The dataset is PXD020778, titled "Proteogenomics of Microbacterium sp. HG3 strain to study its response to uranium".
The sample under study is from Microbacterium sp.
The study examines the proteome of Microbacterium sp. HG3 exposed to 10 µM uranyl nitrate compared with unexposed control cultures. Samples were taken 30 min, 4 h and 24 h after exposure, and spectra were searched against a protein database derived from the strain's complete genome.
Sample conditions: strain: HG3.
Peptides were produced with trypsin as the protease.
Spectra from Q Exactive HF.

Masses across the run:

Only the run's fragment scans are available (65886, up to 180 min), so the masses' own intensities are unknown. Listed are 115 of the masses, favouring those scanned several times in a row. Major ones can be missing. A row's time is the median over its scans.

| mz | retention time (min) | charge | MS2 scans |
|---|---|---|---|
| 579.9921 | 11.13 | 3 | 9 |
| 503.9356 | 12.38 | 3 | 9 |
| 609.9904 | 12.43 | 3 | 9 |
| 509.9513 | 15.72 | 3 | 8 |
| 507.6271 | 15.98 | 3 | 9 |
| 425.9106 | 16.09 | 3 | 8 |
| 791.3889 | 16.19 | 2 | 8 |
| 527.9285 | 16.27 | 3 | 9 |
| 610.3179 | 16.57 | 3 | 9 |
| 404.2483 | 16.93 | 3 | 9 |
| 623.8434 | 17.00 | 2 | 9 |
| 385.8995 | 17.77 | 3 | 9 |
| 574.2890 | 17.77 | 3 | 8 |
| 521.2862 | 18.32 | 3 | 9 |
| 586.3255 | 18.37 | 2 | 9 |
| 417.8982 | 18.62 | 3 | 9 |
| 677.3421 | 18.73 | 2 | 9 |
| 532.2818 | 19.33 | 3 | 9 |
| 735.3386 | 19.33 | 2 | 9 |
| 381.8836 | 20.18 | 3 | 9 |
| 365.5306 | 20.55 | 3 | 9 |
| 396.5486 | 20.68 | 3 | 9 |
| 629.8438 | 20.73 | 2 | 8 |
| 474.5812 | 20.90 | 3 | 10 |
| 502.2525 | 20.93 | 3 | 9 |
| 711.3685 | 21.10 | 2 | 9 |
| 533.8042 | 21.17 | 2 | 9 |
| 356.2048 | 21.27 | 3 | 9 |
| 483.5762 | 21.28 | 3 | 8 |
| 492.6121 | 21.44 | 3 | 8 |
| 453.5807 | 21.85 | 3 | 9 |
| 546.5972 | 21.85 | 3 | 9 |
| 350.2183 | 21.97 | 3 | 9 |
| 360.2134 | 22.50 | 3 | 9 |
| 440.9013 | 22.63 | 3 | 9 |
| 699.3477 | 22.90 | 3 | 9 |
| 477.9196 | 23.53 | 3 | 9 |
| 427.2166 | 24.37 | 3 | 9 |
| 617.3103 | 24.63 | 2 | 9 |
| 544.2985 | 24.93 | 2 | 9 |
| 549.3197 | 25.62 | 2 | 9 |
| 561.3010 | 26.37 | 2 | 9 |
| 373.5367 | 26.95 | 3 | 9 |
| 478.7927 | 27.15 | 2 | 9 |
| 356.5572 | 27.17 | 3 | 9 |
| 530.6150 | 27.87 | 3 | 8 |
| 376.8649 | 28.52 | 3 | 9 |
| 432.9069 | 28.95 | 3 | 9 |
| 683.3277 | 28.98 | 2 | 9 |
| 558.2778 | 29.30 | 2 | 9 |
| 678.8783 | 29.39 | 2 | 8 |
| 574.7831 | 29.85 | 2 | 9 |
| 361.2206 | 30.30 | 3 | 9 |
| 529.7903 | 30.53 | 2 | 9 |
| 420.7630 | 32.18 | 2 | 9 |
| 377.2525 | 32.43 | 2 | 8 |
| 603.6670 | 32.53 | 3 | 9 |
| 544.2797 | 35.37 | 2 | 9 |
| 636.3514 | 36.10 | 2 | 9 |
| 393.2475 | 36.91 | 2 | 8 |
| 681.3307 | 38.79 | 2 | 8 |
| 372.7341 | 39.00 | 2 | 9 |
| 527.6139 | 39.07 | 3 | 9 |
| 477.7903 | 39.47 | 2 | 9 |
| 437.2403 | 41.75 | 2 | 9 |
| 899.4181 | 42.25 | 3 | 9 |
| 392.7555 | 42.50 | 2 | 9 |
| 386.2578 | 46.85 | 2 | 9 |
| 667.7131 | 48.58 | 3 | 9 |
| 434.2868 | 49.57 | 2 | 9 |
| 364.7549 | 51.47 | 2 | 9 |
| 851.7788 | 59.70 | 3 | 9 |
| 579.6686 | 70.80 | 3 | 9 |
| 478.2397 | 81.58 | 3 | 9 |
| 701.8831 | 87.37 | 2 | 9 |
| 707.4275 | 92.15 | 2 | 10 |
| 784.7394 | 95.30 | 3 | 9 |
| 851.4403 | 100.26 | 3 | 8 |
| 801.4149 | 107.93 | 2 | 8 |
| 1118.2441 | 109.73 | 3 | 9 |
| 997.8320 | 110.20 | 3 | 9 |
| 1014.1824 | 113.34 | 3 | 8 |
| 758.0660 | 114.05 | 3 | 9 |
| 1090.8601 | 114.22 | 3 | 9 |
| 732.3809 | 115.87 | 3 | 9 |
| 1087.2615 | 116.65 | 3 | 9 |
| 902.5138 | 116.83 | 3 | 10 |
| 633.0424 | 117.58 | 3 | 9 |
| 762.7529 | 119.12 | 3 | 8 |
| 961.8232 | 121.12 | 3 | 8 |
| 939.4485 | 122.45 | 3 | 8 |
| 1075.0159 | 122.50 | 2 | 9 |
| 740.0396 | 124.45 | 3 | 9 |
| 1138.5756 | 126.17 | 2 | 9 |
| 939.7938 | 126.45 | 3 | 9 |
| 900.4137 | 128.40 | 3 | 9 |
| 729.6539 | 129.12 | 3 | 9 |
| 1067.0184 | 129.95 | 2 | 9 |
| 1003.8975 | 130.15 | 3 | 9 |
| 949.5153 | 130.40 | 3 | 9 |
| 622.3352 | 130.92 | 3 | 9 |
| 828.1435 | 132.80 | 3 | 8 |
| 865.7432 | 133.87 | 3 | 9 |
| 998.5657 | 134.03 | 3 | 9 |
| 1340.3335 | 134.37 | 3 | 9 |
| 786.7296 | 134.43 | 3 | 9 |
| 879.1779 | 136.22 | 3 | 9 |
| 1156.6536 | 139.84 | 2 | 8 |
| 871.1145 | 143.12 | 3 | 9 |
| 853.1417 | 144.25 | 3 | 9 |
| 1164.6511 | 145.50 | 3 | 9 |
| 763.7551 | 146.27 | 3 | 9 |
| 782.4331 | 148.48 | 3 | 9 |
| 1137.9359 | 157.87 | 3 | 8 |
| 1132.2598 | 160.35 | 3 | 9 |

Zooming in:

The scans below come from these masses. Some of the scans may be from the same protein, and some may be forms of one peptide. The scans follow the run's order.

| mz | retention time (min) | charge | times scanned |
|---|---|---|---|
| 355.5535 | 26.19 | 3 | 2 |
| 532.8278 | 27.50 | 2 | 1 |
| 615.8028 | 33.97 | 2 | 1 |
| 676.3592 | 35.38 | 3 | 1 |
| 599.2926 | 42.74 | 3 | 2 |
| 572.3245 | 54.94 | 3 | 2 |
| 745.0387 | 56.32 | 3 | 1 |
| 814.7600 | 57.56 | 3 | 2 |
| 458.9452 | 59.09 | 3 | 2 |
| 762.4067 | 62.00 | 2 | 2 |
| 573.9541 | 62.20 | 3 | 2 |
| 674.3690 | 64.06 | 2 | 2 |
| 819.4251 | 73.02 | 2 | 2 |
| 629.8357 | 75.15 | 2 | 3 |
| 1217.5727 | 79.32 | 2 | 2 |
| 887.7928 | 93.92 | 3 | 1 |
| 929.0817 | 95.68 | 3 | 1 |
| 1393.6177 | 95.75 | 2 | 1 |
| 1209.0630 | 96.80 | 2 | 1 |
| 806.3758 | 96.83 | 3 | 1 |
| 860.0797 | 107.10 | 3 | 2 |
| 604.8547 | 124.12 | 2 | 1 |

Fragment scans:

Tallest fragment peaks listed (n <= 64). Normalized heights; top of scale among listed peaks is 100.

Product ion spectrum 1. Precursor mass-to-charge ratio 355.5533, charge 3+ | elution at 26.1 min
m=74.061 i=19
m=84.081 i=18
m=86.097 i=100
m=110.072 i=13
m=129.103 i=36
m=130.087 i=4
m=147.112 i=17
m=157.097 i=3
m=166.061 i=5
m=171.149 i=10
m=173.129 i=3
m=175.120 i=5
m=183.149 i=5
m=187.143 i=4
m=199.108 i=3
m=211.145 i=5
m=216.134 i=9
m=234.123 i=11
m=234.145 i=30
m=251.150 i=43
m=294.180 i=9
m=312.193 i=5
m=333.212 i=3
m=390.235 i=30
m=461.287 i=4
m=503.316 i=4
Fragment assignments:
  74.061 y1(2+)
  84.081 K-17 immonium
  86.097 L/I immonium
  110.072 H immonium
  129.103 y1-18
  130.087 y1-17
  147.112 y1
  157.097 internal-GV
  183.149 internal-PI-28
  211.145 internal-PI
  216.134 y2-18
  234.145 y2
  251.150 b2
  294.180 internal-PIT-18
  312.193 internal-PIT
  333.212 y3
  390.235 y4
  461.287 b4
  503.316 y5
Top candidate: LHPITLGVSK [0.99]
From: Glucose-1-phosphate thymidylyltransferase (rfbA, A0AAD3X119, Microbacterium maritypicum)

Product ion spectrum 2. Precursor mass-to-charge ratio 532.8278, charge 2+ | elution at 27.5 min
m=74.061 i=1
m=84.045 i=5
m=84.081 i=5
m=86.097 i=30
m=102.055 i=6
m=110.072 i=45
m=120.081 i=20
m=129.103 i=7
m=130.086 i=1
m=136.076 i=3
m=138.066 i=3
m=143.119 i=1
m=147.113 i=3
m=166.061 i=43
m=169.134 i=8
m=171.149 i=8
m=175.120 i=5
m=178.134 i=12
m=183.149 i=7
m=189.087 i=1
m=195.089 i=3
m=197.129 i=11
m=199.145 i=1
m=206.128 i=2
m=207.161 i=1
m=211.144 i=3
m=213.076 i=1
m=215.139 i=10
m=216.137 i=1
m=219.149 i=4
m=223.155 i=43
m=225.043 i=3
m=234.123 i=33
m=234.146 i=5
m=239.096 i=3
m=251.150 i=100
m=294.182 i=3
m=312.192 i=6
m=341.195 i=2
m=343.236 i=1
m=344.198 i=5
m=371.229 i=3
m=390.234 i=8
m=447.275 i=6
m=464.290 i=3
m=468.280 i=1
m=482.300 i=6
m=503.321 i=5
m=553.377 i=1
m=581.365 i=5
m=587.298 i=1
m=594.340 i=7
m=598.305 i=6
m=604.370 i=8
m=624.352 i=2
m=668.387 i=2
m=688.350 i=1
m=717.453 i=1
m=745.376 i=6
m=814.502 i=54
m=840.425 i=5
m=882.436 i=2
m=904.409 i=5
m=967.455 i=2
The same neutral mass as scan 1, at another charge. Recurring here: scan 1's b2, y1, y2, y4 and y5.
Fragment assignments:
  74.061 T immonium
  84.081 K-17 immonium
  86.097 L/I immonium
  110.072 H immonium
  129.103 y1-18
  130.086 y1-17
  147.113 y1
  183.149 internal-PI-28
  197.129 internal-IT-18
  211.144 internal-PI
  215.139 internal-IT
  216.137 y2-18
  223.155 a2
  234.146 y2
  251.150 b2
  294.182 internal-PIT-18
  312.192 internal-PIT
  371.229 internal-TLGV
  390.234 y4
  482.300 internal-PITLG
  503.321 y5
  581.365 internal-PITLGV
  604.370 y6
  717.453 y7
  814.502 y8
Top candidate: LHPITLGVSK [0.99]
From: Glucose-1-phosphate thymidylyltransferase (rfbA, A0AAD3X119, Microbacterium maritypicum)
Likely interfering peptide: HIPVFVSETM(ox)VGHK/3 at m/z 532.94, with y3 341.195, b4 447.275, y5 587.298, b5 594.340, y6 688.350

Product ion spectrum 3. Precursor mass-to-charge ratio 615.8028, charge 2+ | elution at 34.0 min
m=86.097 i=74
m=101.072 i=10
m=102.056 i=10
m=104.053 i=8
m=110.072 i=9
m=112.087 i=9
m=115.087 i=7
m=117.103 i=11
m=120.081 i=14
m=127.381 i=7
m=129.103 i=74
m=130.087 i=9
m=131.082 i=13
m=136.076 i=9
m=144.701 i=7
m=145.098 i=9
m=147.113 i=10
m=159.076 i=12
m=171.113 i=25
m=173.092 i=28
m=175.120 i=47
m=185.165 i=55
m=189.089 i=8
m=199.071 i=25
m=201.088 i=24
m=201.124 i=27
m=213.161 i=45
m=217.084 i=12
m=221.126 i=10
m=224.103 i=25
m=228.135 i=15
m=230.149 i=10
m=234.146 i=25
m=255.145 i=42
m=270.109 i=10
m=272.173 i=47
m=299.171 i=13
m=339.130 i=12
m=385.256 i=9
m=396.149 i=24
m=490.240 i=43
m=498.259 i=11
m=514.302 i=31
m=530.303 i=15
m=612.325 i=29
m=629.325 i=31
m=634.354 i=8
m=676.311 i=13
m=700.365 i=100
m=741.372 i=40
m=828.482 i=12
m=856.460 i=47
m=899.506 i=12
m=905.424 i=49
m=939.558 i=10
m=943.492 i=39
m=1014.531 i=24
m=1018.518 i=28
Fragment assignments:
  86.097 L/I immonium
  102.056 a1
  112.087 R-17 immonium
  131.082 internal-SA-28
  159.076 internal-SA
  171.113 internal-VA
  175.120 y1
  189.089 a2
  199.071 b2-18
  217.084 b2
  228.135 internal-GVA
  255.145 y2-17
  270.109 b3-18
  272.173 y2
  385.256 y3
  514.302 y4
  629.325 y5
  700.365 y6
  856.460 y8
  943.492 y9
  1014.531 y10
Top candidate: ESASGVADELPR [0.99]

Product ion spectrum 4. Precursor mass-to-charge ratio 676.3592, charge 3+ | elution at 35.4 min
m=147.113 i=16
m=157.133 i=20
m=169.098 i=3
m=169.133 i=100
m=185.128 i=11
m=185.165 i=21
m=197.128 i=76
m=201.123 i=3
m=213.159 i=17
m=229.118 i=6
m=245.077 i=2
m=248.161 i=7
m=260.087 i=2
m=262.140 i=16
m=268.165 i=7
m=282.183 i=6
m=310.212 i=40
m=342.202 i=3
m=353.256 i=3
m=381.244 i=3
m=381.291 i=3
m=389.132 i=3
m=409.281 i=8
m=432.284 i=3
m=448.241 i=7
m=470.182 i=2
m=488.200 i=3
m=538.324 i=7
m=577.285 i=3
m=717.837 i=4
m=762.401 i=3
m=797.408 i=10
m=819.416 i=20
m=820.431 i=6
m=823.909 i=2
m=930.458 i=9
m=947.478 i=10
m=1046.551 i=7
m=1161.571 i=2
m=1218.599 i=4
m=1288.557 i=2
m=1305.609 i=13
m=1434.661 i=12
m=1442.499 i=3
Fragment assignments:
  147.113 y1
  157.133 a2
  185.128 b2
  260.087 internal-SGD
  262.140 y2
  268.165 internal-APV
  282.183 b3
  310.212 internal-PVL
  342.202 internal-LVE
  353.256 a4
  381.244 b4
  389.132 internal-ESGD
  409.281 internal-PVLV
  448.241 y4
  538.324 internal-PVLVE
  577.285 y5
  717.837 y14(2+)
  762.401 y7
  819.416 y8
  823.909 y16(2+)
  930.458 y9-17
  947.478 y9
  1046.551 y10
  1161.571 y11
  1218.599 y12
  1305.609 y13
  1434.661 y14
Top candidate: IAPVLVESGDVQGGKESVDK [0.99]
From: Putative aliphatic sulfonates-binding protein (PWF71_06635, A0AAJ6ASA5, Microbacterium maritypicum)

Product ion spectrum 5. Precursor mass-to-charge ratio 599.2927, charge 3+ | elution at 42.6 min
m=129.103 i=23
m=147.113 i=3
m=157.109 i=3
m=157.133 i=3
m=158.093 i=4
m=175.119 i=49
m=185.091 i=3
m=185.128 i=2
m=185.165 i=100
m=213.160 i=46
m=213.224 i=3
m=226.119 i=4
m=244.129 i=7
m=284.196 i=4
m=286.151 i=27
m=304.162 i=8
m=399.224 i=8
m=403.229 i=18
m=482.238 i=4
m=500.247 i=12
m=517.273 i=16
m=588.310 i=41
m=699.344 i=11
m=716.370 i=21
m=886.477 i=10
Fragment assignments: none
Top candidate: not identified

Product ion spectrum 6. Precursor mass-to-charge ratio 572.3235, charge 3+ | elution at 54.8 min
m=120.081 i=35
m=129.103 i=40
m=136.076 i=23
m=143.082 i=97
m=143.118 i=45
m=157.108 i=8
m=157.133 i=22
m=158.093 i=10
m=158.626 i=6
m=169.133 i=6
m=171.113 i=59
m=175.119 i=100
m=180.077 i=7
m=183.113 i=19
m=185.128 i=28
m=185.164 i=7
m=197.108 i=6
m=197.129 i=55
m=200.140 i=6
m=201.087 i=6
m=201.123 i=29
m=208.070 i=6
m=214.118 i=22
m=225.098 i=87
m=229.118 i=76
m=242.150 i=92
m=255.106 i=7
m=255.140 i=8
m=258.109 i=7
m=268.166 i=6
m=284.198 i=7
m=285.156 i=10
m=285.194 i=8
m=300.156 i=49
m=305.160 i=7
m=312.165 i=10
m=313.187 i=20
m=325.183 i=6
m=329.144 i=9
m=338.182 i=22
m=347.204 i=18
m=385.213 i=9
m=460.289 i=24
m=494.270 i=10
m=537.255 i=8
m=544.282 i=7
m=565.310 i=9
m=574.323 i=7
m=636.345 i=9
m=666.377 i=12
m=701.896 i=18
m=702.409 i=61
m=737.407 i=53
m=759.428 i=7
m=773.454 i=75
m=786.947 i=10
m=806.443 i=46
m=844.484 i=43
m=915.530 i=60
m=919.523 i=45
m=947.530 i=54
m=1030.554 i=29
Fragment assignments:
  120.081 F immonium
  143.082 b2
  157.108 y1-18
  158.093 y1-17
  175.119 y1
  242.150 b3
  285.194 a4
  300.156 internal-AID
  305.160 y2-17
  313.187 b4
  494.270 y4
  565.310 y5
  636.345 y6
  666.377 y12(2+)
  701.896 y13(2+)
  786.947 y15(2+)
  947.530 y9
Top candidate: AAVAAIDRPLTAATAFR [0.99]

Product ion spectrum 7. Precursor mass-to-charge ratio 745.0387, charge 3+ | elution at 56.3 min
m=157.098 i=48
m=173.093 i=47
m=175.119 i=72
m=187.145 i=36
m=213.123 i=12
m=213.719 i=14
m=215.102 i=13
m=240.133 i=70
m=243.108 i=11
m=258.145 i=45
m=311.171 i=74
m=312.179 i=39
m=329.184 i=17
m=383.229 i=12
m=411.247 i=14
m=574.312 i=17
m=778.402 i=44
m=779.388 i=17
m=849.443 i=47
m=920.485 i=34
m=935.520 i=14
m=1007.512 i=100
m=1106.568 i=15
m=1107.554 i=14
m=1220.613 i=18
Fragment assignments:
  157.098 b2
  173.093 internal-TA
  175.119 y1
  215.102 internal-VD
  240.133 b3-18
  243.108 internal-QN
  258.145 b3
  311.171 b4-18
  312.179 y2
  329.184 b4
  411.247 y3
  574.312 y4
  778.402 y6
  849.443 y7
  920.485 y8
  1007.512 y9
  1106.568 y10
  1220.613 y11
Top candidate: GVTAVDVNEQNVSAAGFYVHR [0.99]

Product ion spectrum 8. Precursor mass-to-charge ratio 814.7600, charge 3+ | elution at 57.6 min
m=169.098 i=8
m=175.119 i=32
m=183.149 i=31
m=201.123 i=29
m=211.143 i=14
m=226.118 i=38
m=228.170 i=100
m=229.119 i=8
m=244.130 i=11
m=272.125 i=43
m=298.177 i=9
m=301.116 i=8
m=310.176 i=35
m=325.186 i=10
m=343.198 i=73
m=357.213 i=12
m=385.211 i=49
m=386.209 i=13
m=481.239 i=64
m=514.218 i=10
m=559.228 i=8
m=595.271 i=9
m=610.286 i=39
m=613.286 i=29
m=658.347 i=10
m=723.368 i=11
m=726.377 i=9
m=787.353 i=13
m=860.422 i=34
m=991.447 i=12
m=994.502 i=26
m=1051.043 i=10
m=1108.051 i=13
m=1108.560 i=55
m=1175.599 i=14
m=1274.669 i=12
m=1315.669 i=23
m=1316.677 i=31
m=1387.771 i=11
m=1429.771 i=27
Fragment assignments:
  201.123 internal-LS
  211.143 b2-17
  228.170 b2
  229.119 internal-DL
  244.130 internal-KD
  301.116 internal-EGN
  310.176 y2
  325.186 b3-18
  343.198 b3
  357.213 internal-KDL
  481.239 y4
  610.286 y5
  658.347 b6
  723.368 y6
  860.422 y7
  1108.051 y19(2+)
  1315.669 y11
  1316.677 y11 iso1
Top candidate: VKDLSDDQLIALRDHIEGNYK [0.90]
From: 30S ribosomal protein S13 (rpsM, A0ACD4B4K8, Microbacterium maritypicum)

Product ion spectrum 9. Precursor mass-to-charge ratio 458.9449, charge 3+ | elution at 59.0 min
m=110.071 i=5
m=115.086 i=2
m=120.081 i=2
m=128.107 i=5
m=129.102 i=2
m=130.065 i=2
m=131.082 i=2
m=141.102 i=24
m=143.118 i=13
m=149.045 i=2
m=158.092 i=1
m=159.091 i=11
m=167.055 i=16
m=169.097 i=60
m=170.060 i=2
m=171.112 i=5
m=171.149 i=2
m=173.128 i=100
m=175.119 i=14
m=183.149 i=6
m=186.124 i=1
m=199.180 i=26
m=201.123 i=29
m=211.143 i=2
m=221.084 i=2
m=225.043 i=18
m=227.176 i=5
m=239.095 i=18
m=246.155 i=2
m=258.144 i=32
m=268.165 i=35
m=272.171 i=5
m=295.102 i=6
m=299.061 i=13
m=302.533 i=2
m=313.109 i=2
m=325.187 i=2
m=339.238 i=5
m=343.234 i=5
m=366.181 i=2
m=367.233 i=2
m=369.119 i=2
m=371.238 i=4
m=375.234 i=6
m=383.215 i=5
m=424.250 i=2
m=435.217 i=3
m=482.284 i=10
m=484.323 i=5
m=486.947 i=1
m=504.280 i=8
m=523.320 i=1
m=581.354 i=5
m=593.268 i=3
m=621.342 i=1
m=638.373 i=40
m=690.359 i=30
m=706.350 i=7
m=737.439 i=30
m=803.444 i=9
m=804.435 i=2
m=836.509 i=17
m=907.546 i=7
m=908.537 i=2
Fragment assignments:
  110.071 H immonium
  141.102 internal-PA-28
  143.118 internal-LG-28
  158.092 y1-17
  169.097 internal-PA
  171.112 internal-LG
  173.128 a2
  175.119 y1
  183.149 internal-LP-28
  201.123 b2
  211.143 internal-LP
  246.155 y2
  258.144 b3
  268.165 internal-GLP
  367.233 internal-PAVV
  383.215 y3
  482.284 y4
  523.320 internal-PAVVGV
  581.354 y5
  621.342 y6-17
  638.373 y6
  737.439 y7
  836.509 y8
  907.546 y9
Top candidate: SLGLPAVVGVVHAR [0.99]

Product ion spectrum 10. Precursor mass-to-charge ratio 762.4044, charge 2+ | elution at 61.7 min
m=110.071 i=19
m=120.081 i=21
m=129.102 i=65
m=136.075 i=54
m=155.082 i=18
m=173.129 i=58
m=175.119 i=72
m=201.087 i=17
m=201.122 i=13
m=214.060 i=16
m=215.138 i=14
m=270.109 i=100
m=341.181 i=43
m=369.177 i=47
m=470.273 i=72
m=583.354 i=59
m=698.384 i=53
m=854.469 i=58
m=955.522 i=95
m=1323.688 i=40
Fragment assignments:
  155.082 internal-PG
  173.129 a2
  175.119 y1
  201.122 b2
  270.109 internal-PGD
  369.177 internal-PGDV
  470.273 y4
  583.354 y5
  698.384 y6
  854.469 y8
  955.522 y9
  1323.688 y13
Top candidate: SLPGDVTGVDLPPTR [0.98]

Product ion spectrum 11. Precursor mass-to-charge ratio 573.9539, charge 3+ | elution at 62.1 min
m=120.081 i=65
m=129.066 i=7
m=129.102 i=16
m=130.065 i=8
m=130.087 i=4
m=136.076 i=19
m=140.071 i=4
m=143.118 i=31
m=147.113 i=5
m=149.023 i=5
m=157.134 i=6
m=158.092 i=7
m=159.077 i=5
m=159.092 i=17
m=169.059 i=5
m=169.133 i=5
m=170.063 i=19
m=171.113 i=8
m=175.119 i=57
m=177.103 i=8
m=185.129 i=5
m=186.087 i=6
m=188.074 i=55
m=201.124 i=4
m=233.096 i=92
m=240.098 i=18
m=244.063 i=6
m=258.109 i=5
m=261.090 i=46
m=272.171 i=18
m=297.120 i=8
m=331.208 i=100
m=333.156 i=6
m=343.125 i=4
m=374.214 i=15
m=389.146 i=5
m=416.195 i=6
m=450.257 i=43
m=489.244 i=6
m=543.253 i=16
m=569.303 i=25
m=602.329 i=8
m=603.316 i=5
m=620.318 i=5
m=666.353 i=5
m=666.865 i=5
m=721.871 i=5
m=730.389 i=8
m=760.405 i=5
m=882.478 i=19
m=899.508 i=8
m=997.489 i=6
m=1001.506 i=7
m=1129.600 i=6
Fragment assignments:
  120.081 F immonium
  158.092 y1-17
  175.119 y1
  186.087 internal-QG
  233.096 a2
  240.098 internal-EQ-18
  258.109 internal-EQ
  261.090 b2
  331.208 y3
  333.156 internal-QGF
  389.146 b3
  450.257 y8(2+)
  569.303 internal-PSRLD
  666.353 y12(2+)
  721.871 y13-17(2+)
  730.389 y13(2+)
  882.478 y8-17
  899.508 y8
Top candidate: MEQGFLDPSRLDGVR [0.90]

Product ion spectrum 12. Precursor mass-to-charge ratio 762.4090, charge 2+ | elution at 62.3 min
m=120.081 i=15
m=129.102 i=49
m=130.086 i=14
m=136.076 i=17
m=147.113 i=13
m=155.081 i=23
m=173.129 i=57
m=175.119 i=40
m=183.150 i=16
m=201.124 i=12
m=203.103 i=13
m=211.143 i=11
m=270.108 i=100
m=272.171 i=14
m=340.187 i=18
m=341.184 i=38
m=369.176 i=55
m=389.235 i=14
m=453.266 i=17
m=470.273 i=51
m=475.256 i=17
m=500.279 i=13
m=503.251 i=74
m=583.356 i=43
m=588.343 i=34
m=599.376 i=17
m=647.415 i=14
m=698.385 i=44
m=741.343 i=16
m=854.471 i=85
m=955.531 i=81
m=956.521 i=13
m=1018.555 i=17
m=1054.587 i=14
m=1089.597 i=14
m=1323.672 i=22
The same precursor as scan 10. The peaks in common include scan 10's b2, y1, y4, y5, y6, y8, y9 and y13.
Fragment assignments:
  155.081 internal-PG
  173.129 a2
  175.119 y1
  183.150 internal-LP-28
  201.124 b2
  211.143 internal-LP
  270.108 internal-PGD
  369.176 internal-PGDV
  470.273 y4
  583.356 y5
  698.385 y6
  854.471 y8
  955.531 y9
  1054.587 y10
  1323.672 y13
Top candidate: SLPGDVTGVDLPPTR [0.99]

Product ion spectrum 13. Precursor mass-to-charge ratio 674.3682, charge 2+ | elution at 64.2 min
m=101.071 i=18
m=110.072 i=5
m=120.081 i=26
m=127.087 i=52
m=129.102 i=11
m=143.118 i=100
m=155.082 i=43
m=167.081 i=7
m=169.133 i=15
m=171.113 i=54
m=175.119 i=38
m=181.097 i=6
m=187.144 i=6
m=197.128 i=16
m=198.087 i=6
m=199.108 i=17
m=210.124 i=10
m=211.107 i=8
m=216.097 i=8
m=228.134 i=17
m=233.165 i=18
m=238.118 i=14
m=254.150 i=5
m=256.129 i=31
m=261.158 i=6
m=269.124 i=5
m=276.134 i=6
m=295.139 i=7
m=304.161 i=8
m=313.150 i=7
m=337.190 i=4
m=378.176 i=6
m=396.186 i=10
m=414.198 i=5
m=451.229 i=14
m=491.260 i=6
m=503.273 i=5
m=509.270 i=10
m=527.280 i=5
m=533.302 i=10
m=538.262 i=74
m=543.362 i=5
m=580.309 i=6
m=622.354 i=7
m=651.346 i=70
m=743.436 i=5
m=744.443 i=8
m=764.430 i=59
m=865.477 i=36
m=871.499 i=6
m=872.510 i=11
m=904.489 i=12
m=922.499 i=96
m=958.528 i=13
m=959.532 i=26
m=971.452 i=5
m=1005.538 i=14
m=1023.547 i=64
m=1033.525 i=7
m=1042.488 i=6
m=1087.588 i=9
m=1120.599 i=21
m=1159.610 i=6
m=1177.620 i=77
Fragment assignments:
  120.081 F immonium
  127.087 internal-GP-28
  143.118 a2
  155.082 internal-GP
  171.113 b2
  175.119 y1
  181.097 internal-PT-18
  199.108 internal-PT
  210.124 b3-18
  228.134 b3
  238.118 internal-GPT-18
  254.150 internal-VGP
  256.129 internal-GPT
  304.161 y2
  313.150 internal-GPTG
  451.229 y3
  503.273 y9-18(2+)
  538.262 y4
  580.309 y11-18(2+)
  651.346 y5
  764.430 y6
  865.477 y7
  904.489 y8-18
  922.499 y8
  1005.538 y9-18
  1023.547 y9
  1120.599 y10
  1159.610 y11-18
  1177.620 y11
Top candidate: AVGPTGTLISFER [0.99]
Likely interfering peptide: LFQSGAAEAILAR/2 at m/z 673.88, with b2 261.158, y5 543.362, y7 743.436, y9 871.499, y10 958.528

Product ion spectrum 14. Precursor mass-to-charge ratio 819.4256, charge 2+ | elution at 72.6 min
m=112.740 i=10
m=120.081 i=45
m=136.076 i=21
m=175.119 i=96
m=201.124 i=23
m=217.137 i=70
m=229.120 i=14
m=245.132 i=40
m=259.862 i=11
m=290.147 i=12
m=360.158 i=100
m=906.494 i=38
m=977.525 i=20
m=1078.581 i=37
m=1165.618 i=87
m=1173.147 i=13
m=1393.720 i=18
Fragment assignments:
  175.119 y1
  201.124 internal-IS
  217.137 a2
  229.120 internal-LD
  245.132 b2
  290.147 y2
  360.158 b3
  906.494 y8
  977.525 y9
  1078.581 y10
  1165.618 y11
  1393.720 y13
Top candidate: MLDISTASTTTLIDR [0.99]

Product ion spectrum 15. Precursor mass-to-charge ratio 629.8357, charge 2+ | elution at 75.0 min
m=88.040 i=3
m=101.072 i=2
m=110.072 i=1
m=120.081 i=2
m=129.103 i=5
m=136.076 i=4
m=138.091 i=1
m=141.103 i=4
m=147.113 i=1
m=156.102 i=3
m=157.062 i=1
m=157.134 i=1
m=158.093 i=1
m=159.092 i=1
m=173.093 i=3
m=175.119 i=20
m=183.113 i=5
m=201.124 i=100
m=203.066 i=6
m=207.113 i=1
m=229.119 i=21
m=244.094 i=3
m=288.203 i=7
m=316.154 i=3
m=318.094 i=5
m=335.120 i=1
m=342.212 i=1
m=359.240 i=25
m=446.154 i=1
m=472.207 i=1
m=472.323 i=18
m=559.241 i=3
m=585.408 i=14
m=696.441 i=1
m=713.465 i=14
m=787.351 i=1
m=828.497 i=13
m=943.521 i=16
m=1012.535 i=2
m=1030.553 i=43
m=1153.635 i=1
Fragment assignments:
  88.040 a1
  101.072 Q immonium
  158.093 y1-17
  175.119 y1
  201.124 a2
  203.066 internal-SD
  229.119 b2
  244.094 internal-DQ
  288.203 y2
  316.154 b3
  318.094 internal-SDD
  342.212 y3-17
  359.240 y3
  446.154 internal-SDDQ
  472.207 internal-DDQL
  472.323 y4
  585.408 y5
  696.441 y6-17
  713.465 y6
  787.351 b7
  828.497 y7
  943.521 y8
  1012.535 y9-18
  1030.553 y9
Top candidate: DLSDDQLIALR [0.99]
From: 30S ribosomal protein S13 (rpsM, A0ACD4B4K8, Microbacterium maritypicum)

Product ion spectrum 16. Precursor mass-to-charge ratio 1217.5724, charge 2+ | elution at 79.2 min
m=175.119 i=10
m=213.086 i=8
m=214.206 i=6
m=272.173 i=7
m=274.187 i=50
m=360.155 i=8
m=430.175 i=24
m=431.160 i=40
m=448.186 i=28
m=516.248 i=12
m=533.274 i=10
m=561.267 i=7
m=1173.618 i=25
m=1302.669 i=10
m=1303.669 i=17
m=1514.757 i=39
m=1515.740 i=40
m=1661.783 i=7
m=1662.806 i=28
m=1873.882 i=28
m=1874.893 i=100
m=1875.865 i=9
Fragment assignments:
  175.119 y1
  213.086 internal-PD
  274.187 y2
  360.155 internal-PDF
  430.175 b4-18
  431.160 b4-17
  448.186 b4
  533.274 a5
  561.267 b5
  1173.618 y10
  1302.669 y11
  1514.757 y13
  1661.783 y14
  1873.882 y16
Top candidate: QGFDIPDFPDEPTSLEEKDVR [0.90]

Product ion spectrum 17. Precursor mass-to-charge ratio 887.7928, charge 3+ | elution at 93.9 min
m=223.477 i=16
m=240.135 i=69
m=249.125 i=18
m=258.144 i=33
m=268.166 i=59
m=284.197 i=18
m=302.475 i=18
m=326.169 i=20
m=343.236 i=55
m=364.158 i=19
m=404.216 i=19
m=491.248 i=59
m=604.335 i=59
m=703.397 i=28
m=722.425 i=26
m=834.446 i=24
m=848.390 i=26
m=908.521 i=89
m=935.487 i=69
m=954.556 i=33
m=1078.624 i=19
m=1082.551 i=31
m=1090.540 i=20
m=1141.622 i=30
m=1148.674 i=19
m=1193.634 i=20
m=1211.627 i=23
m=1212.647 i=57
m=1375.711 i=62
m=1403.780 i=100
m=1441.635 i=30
Fragment assignments:
  258.144 y2-18
  404.216 y4
  491.248 y5
  604.335 y6
  703.397 y7
  834.446 y8
  908.521 b10
  935.487 y9
  1078.624 b12
  1082.551 y10
  1441.635 y13
Top candidate: AGVGADKPLVLGAADDEFTMVLSGAEK [0.90]

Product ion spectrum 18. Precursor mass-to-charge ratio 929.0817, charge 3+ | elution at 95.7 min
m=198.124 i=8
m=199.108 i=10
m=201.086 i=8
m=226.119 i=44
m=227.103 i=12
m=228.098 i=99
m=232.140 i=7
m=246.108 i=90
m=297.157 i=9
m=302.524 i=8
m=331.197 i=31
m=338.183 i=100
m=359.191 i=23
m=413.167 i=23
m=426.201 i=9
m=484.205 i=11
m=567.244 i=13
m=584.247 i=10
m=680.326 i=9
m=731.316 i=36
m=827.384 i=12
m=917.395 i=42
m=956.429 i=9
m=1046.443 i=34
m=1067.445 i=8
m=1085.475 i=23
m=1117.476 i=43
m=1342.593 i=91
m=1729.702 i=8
Fragment assignments:
  198.124 internal-PQ-28
  199.108 internal-PE-28
  201.086 internal-EA
  226.119 internal-PQ
  227.103 internal-PE
  228.098 b3-18
  246.108 b3
  297.157 internal-PQA
  331.197 a4
  338.183 y2
  359.191 b4
  413.167 internal-PEGE
  484.205 internal-EEPQ
  584.247 y4
  731.316 y5
  917.395 y6
  1046.443 y7
  1117.476 y8
  1342.593 y10
  1729.702 y13
Top candidate: SSAIPEGEATLEEEPQAEWFMDYR [0.90]

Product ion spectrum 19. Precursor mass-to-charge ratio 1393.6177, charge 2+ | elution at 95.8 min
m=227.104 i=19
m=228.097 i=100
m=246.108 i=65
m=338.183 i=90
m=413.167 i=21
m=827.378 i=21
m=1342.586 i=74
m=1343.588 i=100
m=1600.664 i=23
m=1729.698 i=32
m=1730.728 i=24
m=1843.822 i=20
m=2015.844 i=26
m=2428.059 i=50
Fragment assignments:
  227.104 internal-PE
  228.097 b3-18
  246.108 b3
  338.183 y2
  413.167 internal-PEGE
  1342.586 y10
  1343.588 y10 iso1
  1600.664 y12
  1729.698 y13
Top candidate: SSAIPEGEATLEEEPQAEWFMDYR isolated at M+1 [0.60]

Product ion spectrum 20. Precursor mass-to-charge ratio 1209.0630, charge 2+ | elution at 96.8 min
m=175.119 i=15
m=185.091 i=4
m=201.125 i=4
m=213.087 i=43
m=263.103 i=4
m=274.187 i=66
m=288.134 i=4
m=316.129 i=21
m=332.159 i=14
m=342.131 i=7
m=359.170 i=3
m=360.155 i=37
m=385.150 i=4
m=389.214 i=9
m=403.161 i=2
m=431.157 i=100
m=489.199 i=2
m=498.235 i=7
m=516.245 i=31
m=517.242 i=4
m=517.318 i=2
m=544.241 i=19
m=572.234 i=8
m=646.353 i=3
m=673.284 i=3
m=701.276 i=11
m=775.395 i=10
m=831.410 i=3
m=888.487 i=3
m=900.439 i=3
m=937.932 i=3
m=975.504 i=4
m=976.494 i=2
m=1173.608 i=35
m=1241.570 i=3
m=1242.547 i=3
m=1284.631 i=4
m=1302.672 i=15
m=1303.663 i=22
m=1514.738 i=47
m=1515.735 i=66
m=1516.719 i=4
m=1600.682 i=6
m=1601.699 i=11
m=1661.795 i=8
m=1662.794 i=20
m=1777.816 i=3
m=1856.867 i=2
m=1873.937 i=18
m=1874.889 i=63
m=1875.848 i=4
Compared with scan 16, the neutral mass is about 17.02 Da lighter. The peaks in common include that scan's y1, y2, y10, y13 and y14. Moved by the same mass: that scan's b4 to 431.157, b5 to 544.241.
Fragment assignments:
  175.119 y1
  185.091 internal-PD-28
  201.125 internal-SL
  213.087 internal-PD
  263.103 internal-FD
  274.187 y2
  288.134 a3
  316.129 b3
  342.131 internal-PDE
  360.155 internal-PDF
  389.214 y3
  403.161 a4
  431.157 b4
  489.199 internal-FPDE
  516.245 a5
  544.241 b5
  572.234 internal-PDFPD
  646.353 y5
  701.276 internal-PDFPDE
  775.395 y6
  831.410 y14(2+)
  888.487 y7
  975.504 y8
  1173.608 y10
  1284.631 y11-18
  1514.738 y13
  1515.735 y13 iso1
  1661.795 y14
  1856.867 y16-17
Top candidate: (pyro)-QGFDIPDFPDEPTSLEEKDVR [0.99]

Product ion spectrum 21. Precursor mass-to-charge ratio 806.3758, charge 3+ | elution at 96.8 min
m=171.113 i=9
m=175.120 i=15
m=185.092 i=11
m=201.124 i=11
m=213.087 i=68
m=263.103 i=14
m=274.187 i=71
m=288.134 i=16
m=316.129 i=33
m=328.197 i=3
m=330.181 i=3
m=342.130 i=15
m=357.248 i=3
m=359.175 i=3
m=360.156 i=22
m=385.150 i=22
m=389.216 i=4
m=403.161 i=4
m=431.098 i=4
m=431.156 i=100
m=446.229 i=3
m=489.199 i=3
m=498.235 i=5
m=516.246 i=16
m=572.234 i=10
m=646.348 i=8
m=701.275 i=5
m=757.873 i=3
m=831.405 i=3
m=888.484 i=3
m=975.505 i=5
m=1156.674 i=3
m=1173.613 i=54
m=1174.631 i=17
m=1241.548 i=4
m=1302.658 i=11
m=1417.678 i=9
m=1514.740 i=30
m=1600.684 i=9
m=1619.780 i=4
The same neutral mass as scan 20, at another charge and at about the same time. Shared peaks include that scan's y2, y3, y5, y7, y8, y10, y13 and y14(2+).
Fragment assignments:
  175.120 y1
  185.092 internal-PD-28
  201.124 internal-SL
  213.087 internal-PD
  263.103 internal-FD
  274.187 y2
  288.134 a3
  316.129 b3
  342.130 internal-PDE
  360.156 internal-PDF
  389.216 y3
  403.161 a4
  431.156 b4
  489.199 internal-FPDE
  572.234 internal-PDFPD
  646.348 y5
  701.275 internal-PDFPDE
  757.873 y13(2+)
  831.405 y14(2+)
  888.484 y7
  975.505 y8
  1173.613 y10
  1302.658 y11
  1417.678 y12
  1514.740 y13
Top candidate: (pyro)-QGFDIPDFPDEPTSLEEKDVR [0.99]

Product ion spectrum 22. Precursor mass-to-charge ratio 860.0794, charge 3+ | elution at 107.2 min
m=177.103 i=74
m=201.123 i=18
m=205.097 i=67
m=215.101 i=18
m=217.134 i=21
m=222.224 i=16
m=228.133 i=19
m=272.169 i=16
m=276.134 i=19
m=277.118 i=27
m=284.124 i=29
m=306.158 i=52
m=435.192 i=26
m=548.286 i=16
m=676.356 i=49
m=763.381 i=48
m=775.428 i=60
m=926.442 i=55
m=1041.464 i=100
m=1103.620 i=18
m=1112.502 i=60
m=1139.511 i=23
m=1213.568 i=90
Fragment assignments:
  277.118 internal-FE
  306.158 y2
  435.192 b4
  548.286 y4
  676.356 y5
  763.381 y6
  926.442 y7
  1041.464 y8
  1112.502 y9
  1139.511 b11
  1213.568 y10
Top candidate: SAFEVGQGYEALLTADYSQIEMR [0.85]; SAFQVGEGYEALLTADYSQIEMR [0.05]

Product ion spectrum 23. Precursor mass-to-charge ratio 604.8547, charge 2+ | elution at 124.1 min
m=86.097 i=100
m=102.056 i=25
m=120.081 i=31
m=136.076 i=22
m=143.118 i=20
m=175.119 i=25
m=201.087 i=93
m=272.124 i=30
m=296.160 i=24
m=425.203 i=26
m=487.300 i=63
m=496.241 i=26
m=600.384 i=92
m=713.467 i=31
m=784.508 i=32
Fragment assignments:
  86.097 L/I immonium
  102.056 E immonium
  175.119 y1
  201.087 internal-AE
  272.124 internal-AEA
  296.160 b3
  425.203 b4
  487.300 y5
  496.241 b5
  600.384 y6
  713.467 y7
  784.508 y8
Top candidate: (pyro)-QIAEALLAVAAR [0.99]
From: TetR family transcriptional regulator (F6W70_04720, A0AAD3ZZ81, Microbacterium maritypicum)

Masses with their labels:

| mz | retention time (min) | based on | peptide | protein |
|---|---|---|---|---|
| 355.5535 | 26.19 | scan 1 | LHPITLGVSK | rfbA |
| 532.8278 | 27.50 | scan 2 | LHPITLGVSK | rfbA |
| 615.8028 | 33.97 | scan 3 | ESASGVADELPR | - |
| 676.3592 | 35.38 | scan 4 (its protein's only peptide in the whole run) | IAPVLVESGDVQGGKESVDK | Putative aliphatic sulfonates-binding protein (A0AAJ6ASA5) (rests on one peptide) |
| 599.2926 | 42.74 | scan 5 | not assigned | - |
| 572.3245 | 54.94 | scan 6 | AAVAAIDRPLTAATAFR | - |
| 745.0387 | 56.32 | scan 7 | GVTAVDVNEQNVSAAGFYVHR | - |
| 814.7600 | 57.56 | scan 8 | VKDLSDDQLIALRDHIEGNYK | rpsM |
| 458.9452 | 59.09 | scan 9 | SLGLPAVVGVVHAR | - |
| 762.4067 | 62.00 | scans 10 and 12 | SLPGDVTGVDLPPTR | - |
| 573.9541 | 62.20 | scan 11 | MEQGFLDPSRLDGVR | - |
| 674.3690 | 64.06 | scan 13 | AVGPTGTLISFER | - |
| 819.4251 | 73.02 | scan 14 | MLDISTASTTTLIDR | - |
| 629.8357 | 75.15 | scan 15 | DLSDDQLIALR | rpsM |
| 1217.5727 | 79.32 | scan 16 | QGFDIPDFPDEPTSLEEKDVR | - |
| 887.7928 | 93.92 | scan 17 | AGVGADKPLVLGAADDEFTMVLSGAEK | - |
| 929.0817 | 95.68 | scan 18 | SSAIPEGEATLEEEPQAEWFMDYR | - |
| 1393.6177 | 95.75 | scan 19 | SSAIPEGEATLEEEPQAEWFMDYR isolated at M+1 (uncertain) | - |
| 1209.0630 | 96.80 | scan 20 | (pyro)-QGFDIPDFPDEPTSLEEKDVR | - |
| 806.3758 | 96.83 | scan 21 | (pyro)-QGFDIPDFPDEPTSLEEKDVR | - |
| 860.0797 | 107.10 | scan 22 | SAFEVGQGYEALLTADYSQIEMR | - |
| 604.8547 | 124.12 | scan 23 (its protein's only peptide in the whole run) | (pyro)-QIAEALLAVAAR | TetR family transcriptional regulator (A0AAD3ZZ81) (rests on one peptide) |

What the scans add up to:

- Scans 8 and 15: 2 peptides of 30S ribosomal protein S13 (rpsM, A0ACD4B4K8, Microbacterium maritypicum). These scans cover residues 45-65 of its 124 residues.